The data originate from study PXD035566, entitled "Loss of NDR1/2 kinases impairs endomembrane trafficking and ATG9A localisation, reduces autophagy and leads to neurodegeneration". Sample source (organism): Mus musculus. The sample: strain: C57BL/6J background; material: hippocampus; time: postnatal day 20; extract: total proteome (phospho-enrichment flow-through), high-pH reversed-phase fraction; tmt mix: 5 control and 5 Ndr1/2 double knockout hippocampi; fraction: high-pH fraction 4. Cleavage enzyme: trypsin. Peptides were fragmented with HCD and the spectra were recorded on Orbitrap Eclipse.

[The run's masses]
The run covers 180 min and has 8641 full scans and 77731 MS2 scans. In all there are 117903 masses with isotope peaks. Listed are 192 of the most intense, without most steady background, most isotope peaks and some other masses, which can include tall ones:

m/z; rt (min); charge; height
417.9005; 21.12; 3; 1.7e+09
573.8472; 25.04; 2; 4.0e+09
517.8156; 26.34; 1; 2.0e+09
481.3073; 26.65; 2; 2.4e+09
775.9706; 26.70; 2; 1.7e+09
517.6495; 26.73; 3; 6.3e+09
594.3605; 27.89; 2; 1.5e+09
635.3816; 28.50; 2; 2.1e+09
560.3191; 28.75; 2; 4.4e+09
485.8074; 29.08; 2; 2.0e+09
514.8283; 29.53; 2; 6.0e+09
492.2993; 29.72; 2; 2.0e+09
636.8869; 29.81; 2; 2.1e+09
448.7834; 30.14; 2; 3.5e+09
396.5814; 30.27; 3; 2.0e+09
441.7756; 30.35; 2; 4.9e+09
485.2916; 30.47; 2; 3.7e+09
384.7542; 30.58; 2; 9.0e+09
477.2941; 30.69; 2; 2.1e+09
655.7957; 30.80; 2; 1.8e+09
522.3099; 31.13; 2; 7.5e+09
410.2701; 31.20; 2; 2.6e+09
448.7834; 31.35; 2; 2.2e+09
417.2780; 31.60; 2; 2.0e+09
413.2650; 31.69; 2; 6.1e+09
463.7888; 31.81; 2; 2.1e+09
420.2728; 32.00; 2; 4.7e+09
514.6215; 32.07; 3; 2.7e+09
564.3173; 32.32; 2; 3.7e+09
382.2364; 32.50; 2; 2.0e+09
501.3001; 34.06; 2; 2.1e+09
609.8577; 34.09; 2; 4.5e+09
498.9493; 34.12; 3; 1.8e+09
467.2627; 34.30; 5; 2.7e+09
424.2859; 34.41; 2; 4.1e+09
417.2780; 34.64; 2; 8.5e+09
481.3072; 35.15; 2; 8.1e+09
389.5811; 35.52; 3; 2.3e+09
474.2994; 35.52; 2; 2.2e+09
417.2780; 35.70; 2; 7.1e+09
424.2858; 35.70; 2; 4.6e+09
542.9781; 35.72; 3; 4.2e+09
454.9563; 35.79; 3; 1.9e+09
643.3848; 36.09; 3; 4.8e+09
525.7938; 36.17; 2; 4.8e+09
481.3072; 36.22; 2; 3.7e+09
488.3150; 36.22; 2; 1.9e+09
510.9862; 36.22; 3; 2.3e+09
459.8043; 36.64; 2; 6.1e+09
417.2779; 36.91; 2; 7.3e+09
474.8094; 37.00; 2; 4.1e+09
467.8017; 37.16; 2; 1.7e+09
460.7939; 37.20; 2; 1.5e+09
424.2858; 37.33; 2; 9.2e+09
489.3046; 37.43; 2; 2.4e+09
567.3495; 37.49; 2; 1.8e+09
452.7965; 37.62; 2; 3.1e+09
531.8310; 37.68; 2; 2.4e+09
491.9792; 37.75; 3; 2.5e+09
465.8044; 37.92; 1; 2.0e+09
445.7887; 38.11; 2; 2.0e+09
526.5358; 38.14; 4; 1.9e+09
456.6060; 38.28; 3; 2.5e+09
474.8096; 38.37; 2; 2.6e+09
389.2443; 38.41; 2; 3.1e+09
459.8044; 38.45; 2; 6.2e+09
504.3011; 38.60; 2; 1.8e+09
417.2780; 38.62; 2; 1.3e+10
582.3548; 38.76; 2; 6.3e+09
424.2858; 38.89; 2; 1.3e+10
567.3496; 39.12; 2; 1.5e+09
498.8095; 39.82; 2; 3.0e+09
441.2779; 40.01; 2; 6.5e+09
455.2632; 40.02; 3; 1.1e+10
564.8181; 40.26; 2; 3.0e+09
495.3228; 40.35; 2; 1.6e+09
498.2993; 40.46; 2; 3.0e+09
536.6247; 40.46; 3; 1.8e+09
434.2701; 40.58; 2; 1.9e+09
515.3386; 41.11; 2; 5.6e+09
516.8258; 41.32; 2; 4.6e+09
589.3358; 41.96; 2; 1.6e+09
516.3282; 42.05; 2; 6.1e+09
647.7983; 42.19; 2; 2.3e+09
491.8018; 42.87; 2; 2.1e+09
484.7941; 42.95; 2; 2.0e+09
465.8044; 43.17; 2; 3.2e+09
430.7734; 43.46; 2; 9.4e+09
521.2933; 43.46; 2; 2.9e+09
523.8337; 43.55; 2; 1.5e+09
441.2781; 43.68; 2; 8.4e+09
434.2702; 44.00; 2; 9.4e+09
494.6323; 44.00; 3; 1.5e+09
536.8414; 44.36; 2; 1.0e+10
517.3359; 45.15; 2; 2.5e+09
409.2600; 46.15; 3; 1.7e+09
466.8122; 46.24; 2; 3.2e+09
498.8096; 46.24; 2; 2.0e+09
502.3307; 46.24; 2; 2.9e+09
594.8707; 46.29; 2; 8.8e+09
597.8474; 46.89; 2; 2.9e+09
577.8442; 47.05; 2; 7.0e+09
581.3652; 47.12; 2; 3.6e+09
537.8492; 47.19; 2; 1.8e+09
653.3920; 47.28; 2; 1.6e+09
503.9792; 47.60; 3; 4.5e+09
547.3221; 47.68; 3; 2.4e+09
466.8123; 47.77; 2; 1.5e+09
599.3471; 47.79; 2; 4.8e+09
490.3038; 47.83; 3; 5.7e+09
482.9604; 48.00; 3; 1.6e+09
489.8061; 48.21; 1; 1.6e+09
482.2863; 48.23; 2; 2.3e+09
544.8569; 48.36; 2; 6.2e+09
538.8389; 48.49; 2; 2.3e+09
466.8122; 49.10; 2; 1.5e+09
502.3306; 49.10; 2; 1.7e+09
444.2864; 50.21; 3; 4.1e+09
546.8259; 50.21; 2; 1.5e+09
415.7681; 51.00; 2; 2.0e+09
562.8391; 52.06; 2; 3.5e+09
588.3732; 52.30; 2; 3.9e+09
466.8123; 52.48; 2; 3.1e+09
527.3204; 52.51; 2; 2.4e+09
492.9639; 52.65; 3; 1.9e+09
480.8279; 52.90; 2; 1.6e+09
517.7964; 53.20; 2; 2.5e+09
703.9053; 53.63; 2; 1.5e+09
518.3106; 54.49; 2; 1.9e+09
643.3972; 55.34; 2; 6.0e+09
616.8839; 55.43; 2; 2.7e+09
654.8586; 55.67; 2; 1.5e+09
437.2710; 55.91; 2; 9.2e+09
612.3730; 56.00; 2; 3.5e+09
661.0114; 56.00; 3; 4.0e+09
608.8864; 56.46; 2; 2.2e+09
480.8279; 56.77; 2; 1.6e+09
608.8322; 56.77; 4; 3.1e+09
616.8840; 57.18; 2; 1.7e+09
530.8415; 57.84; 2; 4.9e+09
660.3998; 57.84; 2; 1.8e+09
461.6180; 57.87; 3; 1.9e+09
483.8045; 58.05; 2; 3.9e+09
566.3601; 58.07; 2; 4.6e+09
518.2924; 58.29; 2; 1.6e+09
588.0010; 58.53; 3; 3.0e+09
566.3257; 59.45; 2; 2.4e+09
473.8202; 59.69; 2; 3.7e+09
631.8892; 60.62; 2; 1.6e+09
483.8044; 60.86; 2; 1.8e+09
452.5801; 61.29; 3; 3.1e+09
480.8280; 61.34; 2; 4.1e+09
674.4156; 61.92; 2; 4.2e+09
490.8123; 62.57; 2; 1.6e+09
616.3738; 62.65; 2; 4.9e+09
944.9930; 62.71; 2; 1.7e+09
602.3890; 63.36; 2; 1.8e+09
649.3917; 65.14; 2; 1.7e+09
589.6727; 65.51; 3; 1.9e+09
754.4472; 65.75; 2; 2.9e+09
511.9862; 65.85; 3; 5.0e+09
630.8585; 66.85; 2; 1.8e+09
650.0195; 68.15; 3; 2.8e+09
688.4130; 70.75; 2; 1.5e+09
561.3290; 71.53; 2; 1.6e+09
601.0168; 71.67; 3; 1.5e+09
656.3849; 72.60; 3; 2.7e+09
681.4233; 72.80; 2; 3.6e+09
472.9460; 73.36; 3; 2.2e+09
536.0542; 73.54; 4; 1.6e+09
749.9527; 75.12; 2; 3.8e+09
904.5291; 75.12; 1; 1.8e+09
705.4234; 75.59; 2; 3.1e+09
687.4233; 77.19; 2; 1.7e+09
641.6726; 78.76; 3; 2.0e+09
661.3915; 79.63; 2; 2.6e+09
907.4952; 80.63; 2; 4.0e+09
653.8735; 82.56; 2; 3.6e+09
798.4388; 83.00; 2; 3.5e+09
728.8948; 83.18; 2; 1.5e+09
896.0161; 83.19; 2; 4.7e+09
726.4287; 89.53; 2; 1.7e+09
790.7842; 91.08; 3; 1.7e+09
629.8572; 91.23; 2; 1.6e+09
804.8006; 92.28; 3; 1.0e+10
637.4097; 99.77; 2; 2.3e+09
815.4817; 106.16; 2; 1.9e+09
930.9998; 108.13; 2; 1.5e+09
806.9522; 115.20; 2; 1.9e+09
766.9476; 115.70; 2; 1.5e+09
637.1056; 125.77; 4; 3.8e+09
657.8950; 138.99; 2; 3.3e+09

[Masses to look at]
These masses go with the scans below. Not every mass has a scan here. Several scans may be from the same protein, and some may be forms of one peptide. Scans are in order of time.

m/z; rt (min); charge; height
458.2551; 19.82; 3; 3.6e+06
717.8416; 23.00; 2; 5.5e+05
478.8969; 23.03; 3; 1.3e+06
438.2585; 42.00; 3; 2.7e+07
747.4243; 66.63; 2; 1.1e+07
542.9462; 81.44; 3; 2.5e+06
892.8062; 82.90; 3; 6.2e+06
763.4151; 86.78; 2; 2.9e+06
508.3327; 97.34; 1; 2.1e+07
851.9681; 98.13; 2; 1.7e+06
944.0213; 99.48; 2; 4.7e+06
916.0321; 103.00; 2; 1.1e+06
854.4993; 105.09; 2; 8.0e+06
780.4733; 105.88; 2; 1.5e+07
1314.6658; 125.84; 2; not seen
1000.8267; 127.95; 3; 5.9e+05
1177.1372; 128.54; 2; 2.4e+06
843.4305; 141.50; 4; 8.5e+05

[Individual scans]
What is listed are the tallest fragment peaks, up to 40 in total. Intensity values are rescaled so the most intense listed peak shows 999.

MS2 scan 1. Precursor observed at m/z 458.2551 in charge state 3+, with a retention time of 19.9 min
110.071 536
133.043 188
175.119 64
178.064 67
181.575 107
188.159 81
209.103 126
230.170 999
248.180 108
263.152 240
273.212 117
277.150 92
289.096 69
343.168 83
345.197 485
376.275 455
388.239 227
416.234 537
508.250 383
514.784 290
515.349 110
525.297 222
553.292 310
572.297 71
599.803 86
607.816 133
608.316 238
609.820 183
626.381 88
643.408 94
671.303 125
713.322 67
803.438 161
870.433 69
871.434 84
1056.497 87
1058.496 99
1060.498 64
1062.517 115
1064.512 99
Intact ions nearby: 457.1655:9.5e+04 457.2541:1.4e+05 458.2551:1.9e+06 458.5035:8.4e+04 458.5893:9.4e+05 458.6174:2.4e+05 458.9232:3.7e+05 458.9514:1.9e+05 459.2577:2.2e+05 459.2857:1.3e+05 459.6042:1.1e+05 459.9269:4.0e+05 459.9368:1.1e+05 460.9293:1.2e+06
ID: [TMT6plex]-DAHC[Carbamidomethyl]QRK[TMT6plex]
Estimated confidence: confident, 99%
Assignments: 110.071 (immonium H), 133.043 (immonium C(cam)), 209.103 (int(AH)), 230.170 (intact tag), 277.150 (b3++), 289.096 (int(C[Carbamidomethyl]Q)), 345.197 (b1), 376.275 (y1), 388.239 (a2), 416.234 (b2), 514.784 (y6++), 515.349 (y2-NH3), 525.297 (a3), 553.292 (b3), 643.408 (y3-NH3), 713.322 (b4), 803.438 (y4-NH3)

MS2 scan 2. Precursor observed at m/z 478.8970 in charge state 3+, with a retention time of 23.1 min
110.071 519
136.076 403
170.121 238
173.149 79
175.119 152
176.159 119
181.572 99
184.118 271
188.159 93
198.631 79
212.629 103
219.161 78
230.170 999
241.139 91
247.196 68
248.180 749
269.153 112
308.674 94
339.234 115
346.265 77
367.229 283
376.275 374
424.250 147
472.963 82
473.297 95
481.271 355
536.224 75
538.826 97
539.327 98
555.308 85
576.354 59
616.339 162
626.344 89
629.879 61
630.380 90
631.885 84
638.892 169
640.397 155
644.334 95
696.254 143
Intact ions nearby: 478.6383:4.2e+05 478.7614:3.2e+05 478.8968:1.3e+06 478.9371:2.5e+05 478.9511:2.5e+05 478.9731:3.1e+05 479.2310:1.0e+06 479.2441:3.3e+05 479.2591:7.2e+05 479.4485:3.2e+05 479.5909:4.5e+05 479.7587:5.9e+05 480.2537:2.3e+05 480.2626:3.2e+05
ID: [TMT6plex]-HTSALC[Carbamidomethyl]NSC[Carbamidomethyl]R
Estimated confidence: confident, 99%
Assignments: 110.071 (immonium H), 175.119 (y1), 184.118 (b1++), 230.170 (intact tag), 269.153 (b3-H2O++), 339.234 (a1), 367.229 (b1), 536.224 (y4), 555.308 (b3), 626.344 (b4), 696.254 (y5)

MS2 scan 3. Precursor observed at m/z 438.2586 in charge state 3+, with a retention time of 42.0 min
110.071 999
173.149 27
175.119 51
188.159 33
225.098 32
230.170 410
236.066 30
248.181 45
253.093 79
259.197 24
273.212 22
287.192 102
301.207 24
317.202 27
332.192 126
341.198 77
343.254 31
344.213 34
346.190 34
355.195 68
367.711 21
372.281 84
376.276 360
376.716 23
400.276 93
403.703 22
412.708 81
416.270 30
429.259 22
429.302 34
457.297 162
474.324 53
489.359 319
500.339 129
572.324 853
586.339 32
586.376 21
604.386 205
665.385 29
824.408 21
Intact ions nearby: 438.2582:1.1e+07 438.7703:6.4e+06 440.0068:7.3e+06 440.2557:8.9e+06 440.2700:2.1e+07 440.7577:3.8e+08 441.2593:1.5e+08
ID: [TMT6plex]-GLGDHDLK[TMT6plex]
Estimated confidence: confident, 99%
Assignments: 110.071 (immonium H), 225.098 (int(DH-CO)), 230.170 (intact tag), 253.093 (int(DH)), 259.197 (a1), 287.192 (b1), 346.190 (b5-H2O++), 355.195 (b5++), 372.281 (a2), 376.276 (y1), 400.276 (b2), 403.703 (b6-H2O++), 412.708 (b6++), 429.302 (a3), 457.297 (b3), 489.359 (y2), 572.324 (b4), 586.376 (y3-H2O), 604.386 (y3), 824.408 (b6)

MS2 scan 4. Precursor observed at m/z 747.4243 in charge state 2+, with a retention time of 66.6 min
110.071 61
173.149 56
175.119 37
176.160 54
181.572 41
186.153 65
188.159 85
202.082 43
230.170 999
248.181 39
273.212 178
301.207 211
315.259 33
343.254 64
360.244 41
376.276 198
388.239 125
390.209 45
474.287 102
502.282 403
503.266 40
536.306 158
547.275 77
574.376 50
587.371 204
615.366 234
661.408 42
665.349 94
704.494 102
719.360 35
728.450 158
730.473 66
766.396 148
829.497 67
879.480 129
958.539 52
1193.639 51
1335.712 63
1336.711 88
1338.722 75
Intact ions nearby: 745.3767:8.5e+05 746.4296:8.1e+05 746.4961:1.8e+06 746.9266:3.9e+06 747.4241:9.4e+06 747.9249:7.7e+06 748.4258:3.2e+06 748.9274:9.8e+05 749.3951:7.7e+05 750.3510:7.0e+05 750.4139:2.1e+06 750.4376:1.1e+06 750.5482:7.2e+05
ID: [TMT6plex]-ASNILTEC[Carbamidomethyl]K[TMT6plex]
Estimated confidence: confident, 99%
Assignments: 202.082 (int(SN)), 230.170 (intact tag), 273.212 (a1), 301.207 (b1), 360.244 (a2), 376.276 (y1), 388.239 (b2), 474.287 (a3), 502.282 (b3), 536.306 (y2), 587.371 (a4), 615.366 (b4), 665.349 (y3), 728.450 (b5), 766.396 (y4), 829.497 (b6), 879.480 (y5), 958.539 (b7), 1193.639 (y8)

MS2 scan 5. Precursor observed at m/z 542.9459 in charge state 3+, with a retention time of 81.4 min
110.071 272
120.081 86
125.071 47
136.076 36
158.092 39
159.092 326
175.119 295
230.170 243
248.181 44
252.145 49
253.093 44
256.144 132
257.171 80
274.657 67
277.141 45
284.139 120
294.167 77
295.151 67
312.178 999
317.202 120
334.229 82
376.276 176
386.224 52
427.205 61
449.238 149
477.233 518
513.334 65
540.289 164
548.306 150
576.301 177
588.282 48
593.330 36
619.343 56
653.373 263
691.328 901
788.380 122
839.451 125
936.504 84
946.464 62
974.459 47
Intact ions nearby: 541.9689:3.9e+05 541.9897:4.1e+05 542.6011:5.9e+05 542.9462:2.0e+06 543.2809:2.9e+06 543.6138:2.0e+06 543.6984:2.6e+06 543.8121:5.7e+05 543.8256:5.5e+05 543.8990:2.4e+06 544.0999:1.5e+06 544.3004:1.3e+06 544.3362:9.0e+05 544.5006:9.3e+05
ID: [TMT6plex]-SC[Carbamidomethyl]VDPWLLDHR
Estimated confidence: confident, 99%
Assignments: 110.071 (immonium H), 158.092 (y1-NH3), 159.092 (immonium W), 175.119 (y1), 230.170 (intact tag), 253.093 (int(DH)), 256.144 (int(PW-CO)), 284.139 (int(PW)), 294.167 (y2-H2O), 295.151 (y2-NH3), 312.178 (y2), 317.202 (b1), 427.205 (y3), 449.238 (a2), 477.233 (b2), 540.289 (y4), 548.306 (a3), 576.301 (b3), 653.373 (y5), 691.328 (b4), 788.380 (b5), 839.451 (y6), 936.504 (y7), 946.464 (a6), 974.459 (b6)

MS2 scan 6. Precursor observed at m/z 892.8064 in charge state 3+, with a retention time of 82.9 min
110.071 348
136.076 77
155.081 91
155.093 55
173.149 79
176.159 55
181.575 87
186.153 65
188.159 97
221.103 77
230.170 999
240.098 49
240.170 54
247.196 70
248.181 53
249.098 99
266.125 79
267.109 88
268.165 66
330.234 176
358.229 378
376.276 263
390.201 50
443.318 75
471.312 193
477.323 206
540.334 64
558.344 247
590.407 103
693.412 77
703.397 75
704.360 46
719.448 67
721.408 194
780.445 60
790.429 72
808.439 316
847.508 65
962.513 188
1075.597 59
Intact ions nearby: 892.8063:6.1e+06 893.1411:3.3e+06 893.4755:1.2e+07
ID: [TMT6plex]-QISYSPGIC[Carbamidomethyl]SIEHQQEITK[TMT6plex]
Estimated confidence: confident, 99%
Assignments: 110.071 (immonium H), 136.076 (immonium Y), 155.081 (int(PG)), 230.170 (intact tag), 249.098 (int(EH-H2O)), 266.125 (int(HQ)), 267.109 (int(EH)), 268.165 (int(PGI)), 330.234 (a1), 358.229 (b1), 376.276 (y1), 443.318 (a2), 471.312 (b2), 477.323 (y2), 540.334 (b3-H2O), 558.344 (b3), 590.407 (y3), 693.412 (a4), 703.397 (b4-H2O), 719.448 (y4), 721.408 (b4), 780.445 (a5), 790.429 (b5-H2O), 808.439 (b5), 847.508 (y5), 962.513 (b7), 1075.597 (b8)

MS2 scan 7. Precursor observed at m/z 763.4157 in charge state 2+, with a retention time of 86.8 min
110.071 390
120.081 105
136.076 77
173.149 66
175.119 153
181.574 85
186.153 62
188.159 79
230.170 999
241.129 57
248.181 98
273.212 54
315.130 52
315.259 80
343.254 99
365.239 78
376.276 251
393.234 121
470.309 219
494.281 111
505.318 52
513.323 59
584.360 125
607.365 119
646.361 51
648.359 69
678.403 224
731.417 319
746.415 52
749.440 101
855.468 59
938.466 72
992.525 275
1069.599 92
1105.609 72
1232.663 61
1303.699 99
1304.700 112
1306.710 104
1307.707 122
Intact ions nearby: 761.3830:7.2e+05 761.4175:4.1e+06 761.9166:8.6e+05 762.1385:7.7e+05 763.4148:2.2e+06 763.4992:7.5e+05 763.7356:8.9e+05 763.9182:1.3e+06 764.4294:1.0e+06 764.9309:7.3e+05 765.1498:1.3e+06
ID: [TMT6plex]-YTLAAQDLVM[Oxidation]R
Estimated confidence: confident, 99%
Assignments: 136.076 (immonium Y), 175.119 (y1), 230.170 (intact tag), 315.130 (int(AQD)), 365.239 (a1), 393.234 (b1), 470.309 (y4-CH4SO), 494.281 (b2), 607.365 (b3), 678.403 (b4), 731.417 (precursor-CH4SO++), 749.440 (b5), 855.468 (y8-CH4SO), 992.525 (b7), 1069.599 (y10-CH4SO), 1105.609 (b8)

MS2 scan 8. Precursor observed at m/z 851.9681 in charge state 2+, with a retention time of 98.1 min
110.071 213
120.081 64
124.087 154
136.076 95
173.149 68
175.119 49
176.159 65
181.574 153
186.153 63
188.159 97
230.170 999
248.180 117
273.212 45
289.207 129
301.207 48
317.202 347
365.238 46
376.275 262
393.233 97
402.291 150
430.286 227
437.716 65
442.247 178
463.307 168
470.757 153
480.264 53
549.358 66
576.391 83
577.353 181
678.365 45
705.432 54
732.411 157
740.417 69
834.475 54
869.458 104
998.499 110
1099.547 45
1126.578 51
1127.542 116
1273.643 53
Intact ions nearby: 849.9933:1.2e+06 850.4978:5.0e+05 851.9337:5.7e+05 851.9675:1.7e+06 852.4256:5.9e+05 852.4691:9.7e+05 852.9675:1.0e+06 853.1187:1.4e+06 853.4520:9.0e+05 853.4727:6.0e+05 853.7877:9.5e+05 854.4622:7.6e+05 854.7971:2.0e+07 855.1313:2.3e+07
ID: [TMT6plex]-SIFYEEEISK[TMT6plex]
Estimated confidence: confident, 99%
Assignments: 120.081 (immonium F), 136.076 (immonium Y), 230.170 (intact tag), 289.207 (a1), 317.202 (b1), 376.275 (y1), 402.291 (a2), 430.286 (b2), 463.307 (y2), 549.358 (a3), 576.391 (y3), 577.353 (b3), 705.432 (y4), 740.417 (b4), 834.475 (y5), 869.458 (b5), 998.499 (b6), 1099.547 (a7), 1126.578 (y7), 1127.542 (b7), 1273.643 (y8)

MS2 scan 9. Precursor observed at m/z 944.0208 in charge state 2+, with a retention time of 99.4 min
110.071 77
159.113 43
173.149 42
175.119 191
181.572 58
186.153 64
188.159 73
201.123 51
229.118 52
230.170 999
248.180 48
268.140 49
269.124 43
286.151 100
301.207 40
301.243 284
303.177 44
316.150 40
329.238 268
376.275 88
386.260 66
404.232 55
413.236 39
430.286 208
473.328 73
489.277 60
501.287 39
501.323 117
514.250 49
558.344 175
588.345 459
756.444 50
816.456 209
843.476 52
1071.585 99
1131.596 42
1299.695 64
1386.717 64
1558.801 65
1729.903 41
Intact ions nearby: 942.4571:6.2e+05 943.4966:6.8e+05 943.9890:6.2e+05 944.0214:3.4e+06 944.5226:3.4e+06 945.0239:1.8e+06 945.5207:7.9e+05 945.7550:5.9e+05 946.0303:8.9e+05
ID: [TMT6plex]-VTAGPTSLDLDVSVQR
Estimated confidence: confident, 99%
Assignments: 175.119 (y1), 201.123 (int(SL)), 229.118 (int(LD)), 230.170 (intact tag), 286.151 (y2-NH3), 301.243 (a1), 303.177 (y2), 316.150 (int(SLD)), 329.238 (b1), 430.286 (b2), 473.328 (a3), 489.277 (y4), 501.323 (b3), 514.250 (int(PTSLD)), 558.344 (b4), 588.345 (y5), 756.444 (b6), 816.456 (y7), 843.476 (b7), 1071.585 (b9), 1131.596 (y10), 1299.695 (b11), 1386.717 (y13), 1558.801 (y15)

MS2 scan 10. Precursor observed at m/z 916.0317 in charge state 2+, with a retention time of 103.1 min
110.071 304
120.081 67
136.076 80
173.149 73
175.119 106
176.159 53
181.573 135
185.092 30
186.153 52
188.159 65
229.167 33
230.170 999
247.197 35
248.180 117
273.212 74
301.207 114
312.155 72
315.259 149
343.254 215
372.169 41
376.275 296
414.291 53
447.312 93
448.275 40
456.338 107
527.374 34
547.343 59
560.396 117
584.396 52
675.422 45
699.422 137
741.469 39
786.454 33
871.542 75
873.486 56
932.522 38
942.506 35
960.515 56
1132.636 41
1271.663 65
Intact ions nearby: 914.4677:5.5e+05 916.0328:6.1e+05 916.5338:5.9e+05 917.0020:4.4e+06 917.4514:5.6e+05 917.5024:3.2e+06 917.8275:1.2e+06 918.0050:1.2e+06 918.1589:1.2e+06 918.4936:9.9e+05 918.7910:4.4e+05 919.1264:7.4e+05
ID: [TMT6plex]-LLQDSSSPVDLAK[TMT6plex]
Estimated confidence: confident, 99%
Assignments: 230.170 (intact tag), 312.155 (int(PVD)), 315.259 (a1), 343.254 (b1), 376.275 (y1), 447.312 (y2), 456.338 (b2), 560.396 (y3), 584.396 (b3), 675.422 (y4), 699.422 (b4), 786.454 (b5), 871.542 (y6), 873.486 (b6), 932.522 (a7), 942.506 (b7-H2O), 960.515 (b7), 1132.636 (y9), 1271.663 (b10)

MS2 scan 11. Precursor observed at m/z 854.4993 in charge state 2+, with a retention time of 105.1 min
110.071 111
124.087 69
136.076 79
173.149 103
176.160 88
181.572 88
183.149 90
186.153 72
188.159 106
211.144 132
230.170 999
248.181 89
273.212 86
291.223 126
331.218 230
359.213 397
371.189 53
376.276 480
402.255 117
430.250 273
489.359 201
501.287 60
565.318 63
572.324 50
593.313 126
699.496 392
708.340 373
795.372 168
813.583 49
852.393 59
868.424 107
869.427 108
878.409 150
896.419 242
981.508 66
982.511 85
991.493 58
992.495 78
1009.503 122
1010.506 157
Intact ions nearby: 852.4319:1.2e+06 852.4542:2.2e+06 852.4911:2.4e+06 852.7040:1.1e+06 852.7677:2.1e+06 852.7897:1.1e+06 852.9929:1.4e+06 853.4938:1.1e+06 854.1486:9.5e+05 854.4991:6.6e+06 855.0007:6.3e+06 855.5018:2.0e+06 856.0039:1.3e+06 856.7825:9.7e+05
ID: [TMT6plex]-EAYDSTLPLIK[TMT6plex]
Estimated confidence: confident, 99%
Assignments: 136.076 (immonium Y), 183.149 (int(LP-CO)), 211.144 (int(LP)), 230.170 (intact tag), 331.218 (a1), 359.213 (b1), 376.276 (y1), 402.255 (a2), 430.250 (b2), 489.359 (y2), 565.318 (a3), 593.313 (b3), 699.496 (y4), 708.340 (b4), 795.372 (b5), 868.424 (a6), 869.427 (a6 isotope), 878.409 (b6-H2O), 896.419 (b6), 981.508 (a7), 991.493 (b7-H2O), 1009.503 (b7)

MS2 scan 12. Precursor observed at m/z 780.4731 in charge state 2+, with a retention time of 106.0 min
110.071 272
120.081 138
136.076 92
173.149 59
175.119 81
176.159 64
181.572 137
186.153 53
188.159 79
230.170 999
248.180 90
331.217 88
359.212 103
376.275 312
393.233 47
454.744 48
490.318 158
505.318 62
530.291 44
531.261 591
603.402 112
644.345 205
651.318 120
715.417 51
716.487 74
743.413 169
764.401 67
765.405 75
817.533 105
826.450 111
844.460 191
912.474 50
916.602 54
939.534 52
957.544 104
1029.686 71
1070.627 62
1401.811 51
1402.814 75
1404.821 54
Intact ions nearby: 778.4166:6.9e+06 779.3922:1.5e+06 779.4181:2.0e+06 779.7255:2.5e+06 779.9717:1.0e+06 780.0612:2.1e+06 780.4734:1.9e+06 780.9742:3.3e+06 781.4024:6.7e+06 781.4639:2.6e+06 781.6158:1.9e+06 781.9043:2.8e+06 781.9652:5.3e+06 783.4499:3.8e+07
ID: [TMT6plex]-EGDIVTLINK[TMT6plex]
Estimated confidence: confident, 99%
Assignments: 230.170 (intact tag), 331.217 (a1), 359.212 (b1), 376.275 (y1), 490.318 (y2), 531.261 (b3), 603.402 (y3), 644.345 (b4), 715.417 (a5), 716.487 (y4), 743.413 (b5), 817.533 (y5), 826.450 (b6-H2O), 844.460 (b6), 916.602 (y6), 939.534 (b7-H2O), 957.544 (b7), 1029.686 (y7), 1070.627 (b8)

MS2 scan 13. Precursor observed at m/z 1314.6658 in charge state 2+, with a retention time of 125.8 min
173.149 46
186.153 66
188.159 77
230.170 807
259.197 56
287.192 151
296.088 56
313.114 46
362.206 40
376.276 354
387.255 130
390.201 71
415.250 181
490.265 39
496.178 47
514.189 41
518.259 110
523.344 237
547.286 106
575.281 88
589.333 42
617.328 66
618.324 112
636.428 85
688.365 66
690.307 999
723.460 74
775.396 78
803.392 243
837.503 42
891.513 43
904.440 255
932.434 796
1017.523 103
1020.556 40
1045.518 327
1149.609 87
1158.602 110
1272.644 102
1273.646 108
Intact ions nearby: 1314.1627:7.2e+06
ID: [TMT6plex]-C[Carbamidomethyl]QVAFSYLPQN[Deamidated]DDELELK[TMT6plex]
Estimated confidence: doubtful, 25%
Not ruled out: [TMT6plex]-C[Carbamidomethyl]QVAFSYLPQ[Deamidated]NDDELELK[TMT6plex], doubtful, 15%
Assignments, assuming the first: 230.170 (intact tag), 362.206 (a1), 376.276 (y1), 390.201 (b1), 490.265 (a2), 518.259 (b2), 589.333 (a3), 617.328 (b3), 688.365 (b4)

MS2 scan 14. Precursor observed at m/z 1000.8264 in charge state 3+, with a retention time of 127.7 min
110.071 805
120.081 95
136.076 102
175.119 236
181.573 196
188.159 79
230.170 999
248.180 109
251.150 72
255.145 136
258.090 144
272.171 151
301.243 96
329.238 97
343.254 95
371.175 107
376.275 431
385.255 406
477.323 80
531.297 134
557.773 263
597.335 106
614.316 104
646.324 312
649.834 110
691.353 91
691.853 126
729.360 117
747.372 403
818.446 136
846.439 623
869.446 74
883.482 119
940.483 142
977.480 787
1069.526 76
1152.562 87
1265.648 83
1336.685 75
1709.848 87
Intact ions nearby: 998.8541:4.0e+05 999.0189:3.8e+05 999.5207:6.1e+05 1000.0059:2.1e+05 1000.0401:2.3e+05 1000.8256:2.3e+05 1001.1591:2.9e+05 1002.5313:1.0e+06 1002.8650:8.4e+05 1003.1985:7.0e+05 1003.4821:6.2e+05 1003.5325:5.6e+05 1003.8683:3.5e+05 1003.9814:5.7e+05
ID: [TMT6plex]-VSDDTVMHLATAEALM[Oxidation]EAGQSPDLPR at M+1
Estimated confidence: confident, 99%
Assignments: 110.071 (immonium H), 175.119 (y1), 230.170 (intact tag), 251.150 (int(HL)), 255.145 (y2-NH3), 272.171 (y2), 301.243 (a1), 329.238 (b1), 385.255 (y3), 531.297 (b3), 557.773 (b8++), 597.335 (y5), 614.316 (b9++), 646.324 (b4), 649.834 (b10++), 691.353 (b11-H2O++), 691.853 (b11-H2O++ isotope), 729.360 (b5-H2O), 747.372 (b5), 818.446 (a6), 846.439 (b6), 869.446 (y8), 940.483 (y9), 977.480 (b7), 1069.526 (y10), 1152.562 (y11-CH4SO), 1265.648 (y12-CH4SO), 1336.685 (y13-CH4SO)

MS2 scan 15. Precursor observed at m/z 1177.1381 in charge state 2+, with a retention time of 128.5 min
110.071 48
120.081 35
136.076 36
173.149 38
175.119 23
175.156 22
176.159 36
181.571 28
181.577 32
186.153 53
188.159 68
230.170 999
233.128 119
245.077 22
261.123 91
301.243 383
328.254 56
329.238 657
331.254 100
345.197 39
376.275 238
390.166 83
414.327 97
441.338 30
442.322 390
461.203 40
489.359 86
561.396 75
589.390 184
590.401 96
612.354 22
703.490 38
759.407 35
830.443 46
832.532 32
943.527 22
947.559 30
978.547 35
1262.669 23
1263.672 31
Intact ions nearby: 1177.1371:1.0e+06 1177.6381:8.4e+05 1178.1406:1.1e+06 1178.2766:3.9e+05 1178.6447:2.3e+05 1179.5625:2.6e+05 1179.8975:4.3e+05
ID: [TMT6plex]-VIFPYEAQNDDELTIK[TMT6plex]
Estimated confidence: confident, 99%
Assignments: 120.081 (immonium F), 136.076 (immonium Y), 230.170 (intact tag), 233.128 (int(PY-CO)), 245.077 (int(DE)), 261.123 (int(PY)), 301.243 (a1), 329.238 (b1), 376.275 (y1), 390.166 (int(PYE)), 414.327 (a2), 442.322 (b2), 461.203 (int(PYEA)), 489.359 (y2), 561.396 (a3), 589.390 (b3), 590.401 (y3), 703.490 (y4), 832.532 (y5), 947.559 (y6), 978.547 (b6)

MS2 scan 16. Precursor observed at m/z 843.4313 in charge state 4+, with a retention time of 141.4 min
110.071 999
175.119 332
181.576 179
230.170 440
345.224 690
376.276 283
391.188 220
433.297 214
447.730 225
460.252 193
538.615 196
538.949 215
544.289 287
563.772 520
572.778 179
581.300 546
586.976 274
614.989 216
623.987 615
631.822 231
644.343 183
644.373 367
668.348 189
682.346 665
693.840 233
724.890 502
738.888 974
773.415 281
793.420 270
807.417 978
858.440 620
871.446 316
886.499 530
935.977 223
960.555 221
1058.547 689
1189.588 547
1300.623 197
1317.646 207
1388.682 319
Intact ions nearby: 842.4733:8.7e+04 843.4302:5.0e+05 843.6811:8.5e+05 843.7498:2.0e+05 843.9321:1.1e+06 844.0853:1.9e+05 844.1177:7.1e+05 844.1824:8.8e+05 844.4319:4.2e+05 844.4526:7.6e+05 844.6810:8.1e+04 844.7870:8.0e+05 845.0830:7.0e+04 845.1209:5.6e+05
ID: [TMT6plex]-WEFIRDGETIHQQLAQMGDLEAIDVAR
Estimated confidence: confident, 99%
Assignments: 110.071 (immonium H), 175.119 (y1), 230.170 (intact tag), 345.224 (y3), 460.252 (y4), 538.615 (b11+++), 538.949 (b11+++ isotope), 581.300 (b12+++), 623.987 (b13+++), 631.822 (b8++), 644.373 (y6), 682.346 (b9++), 738.888 (b10++), 773.415 (y7), 807.417 (b11++), 871.446 (b12++), 886.499 (y8), 1058.547 (y10), 1189.588 (y11), 1300.623 (y12-NH3), 1317.646 (y12), 1388.682 (y13)

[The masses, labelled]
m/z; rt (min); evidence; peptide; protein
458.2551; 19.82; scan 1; [TMT6plex]-DAHC[Carbamidomethyl]QRK[TMT6plex]; Cdc42bpa
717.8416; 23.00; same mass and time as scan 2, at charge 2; [TMT6plex]-HTSALC[Carbamidomethyl]NSC[Carbamidomethyl]R; Tln1
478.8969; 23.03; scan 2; [TMT6plex]-HTSALC[Carbamidomethyl]NSC[Carbamidomethyl]R; Tln1
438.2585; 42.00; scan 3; [TMT6plex]-GLGDHDLK[TMT6plex]; Ppm1h
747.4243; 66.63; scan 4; [TMT6plex]-ASNILTEC[Carbamidomethyl]K[TMT6plex]; Cdc42bpa
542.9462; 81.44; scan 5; [TMT6plex]-SC[Carbamidomethyl]VDPWLLDHR; Rnf150
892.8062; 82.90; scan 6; [TMT6plex]-QISYSPGIC[Carbamidomethyl]SIEHQQEITK[TMT6plex]; Cdc42bpa
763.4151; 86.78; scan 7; [TMT6plex]-YTLAAQDLVM[Oxidation]R; Ppm1h
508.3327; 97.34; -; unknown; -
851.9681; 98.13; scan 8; [TMT6plex]-SIFYEEEISK[TMT6plex]; Cdc42bpa
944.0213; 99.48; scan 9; [TMT6plex]-VTAGPTSLDLDVSVQR; Cdc42bpa
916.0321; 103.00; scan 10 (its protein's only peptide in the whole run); [TMT6plex]-LLQDSSSPVDLAK[TMT6plex]; Ncoa2 (rests on one peptide)
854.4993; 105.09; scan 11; [TMT6plex]-EAYDSTLPLIK[TMT6plex]; Cdc42bpa
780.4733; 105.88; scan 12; [TMT6plex]-EGDIVTLINK[TMT6plex]; Sh3kbp1
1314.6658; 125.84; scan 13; [TMT6plex]-C[Carbamidomethyl]QVAFSYLPQN[Deamidated]DDELELK[TMT6plex] (only a guess); Sh3kbp1, if the peptide is right
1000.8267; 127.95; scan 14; [TMT6plex]-VSDDTVMHLATAEALM[Oxidation]EAGQSPDLPR at M+1; Adprh
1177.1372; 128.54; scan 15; [TMT6plex]-VIFPYEAQNDDELTIK[TMT6plex]; Sh3kbp1
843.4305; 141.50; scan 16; [TMT6plex]-WEFIRDGETIHQQLAQMGDLEAIDVAR; Adprh

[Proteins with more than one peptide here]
- Scans 1, 4, 6, 8, 9 and 11: 6 peptides of Serine/threonine-protein kinase MRCK alpha (Cdc42bpa, Q3UU96). These scans cover residues 418-433, 567-573, 670-688, 697-706, 905-913 and 1205-1215 of its 1719 residues.
- Scans 3 and 7: 2 peptides of Protein phosphatase 1H (Ppm1h, Q3UYC0). These scans cover residues 390-397 and 466-476 of its 513 residues.
- Scans 12 and 15: 2 peptides of SH3 domain-containing kinase-binding protein 1 (Sh3kbp1, Q8R550). These scans cover residues 318-343 of its 709 residues. Scan 13 may belong here too.
- Scans 14 and 16: 2 peptides of ADP-ribosylhydrolase ARH1 (Adprh, P54923). These scans cover residues 29-55 and 58-83 of its 362 residues.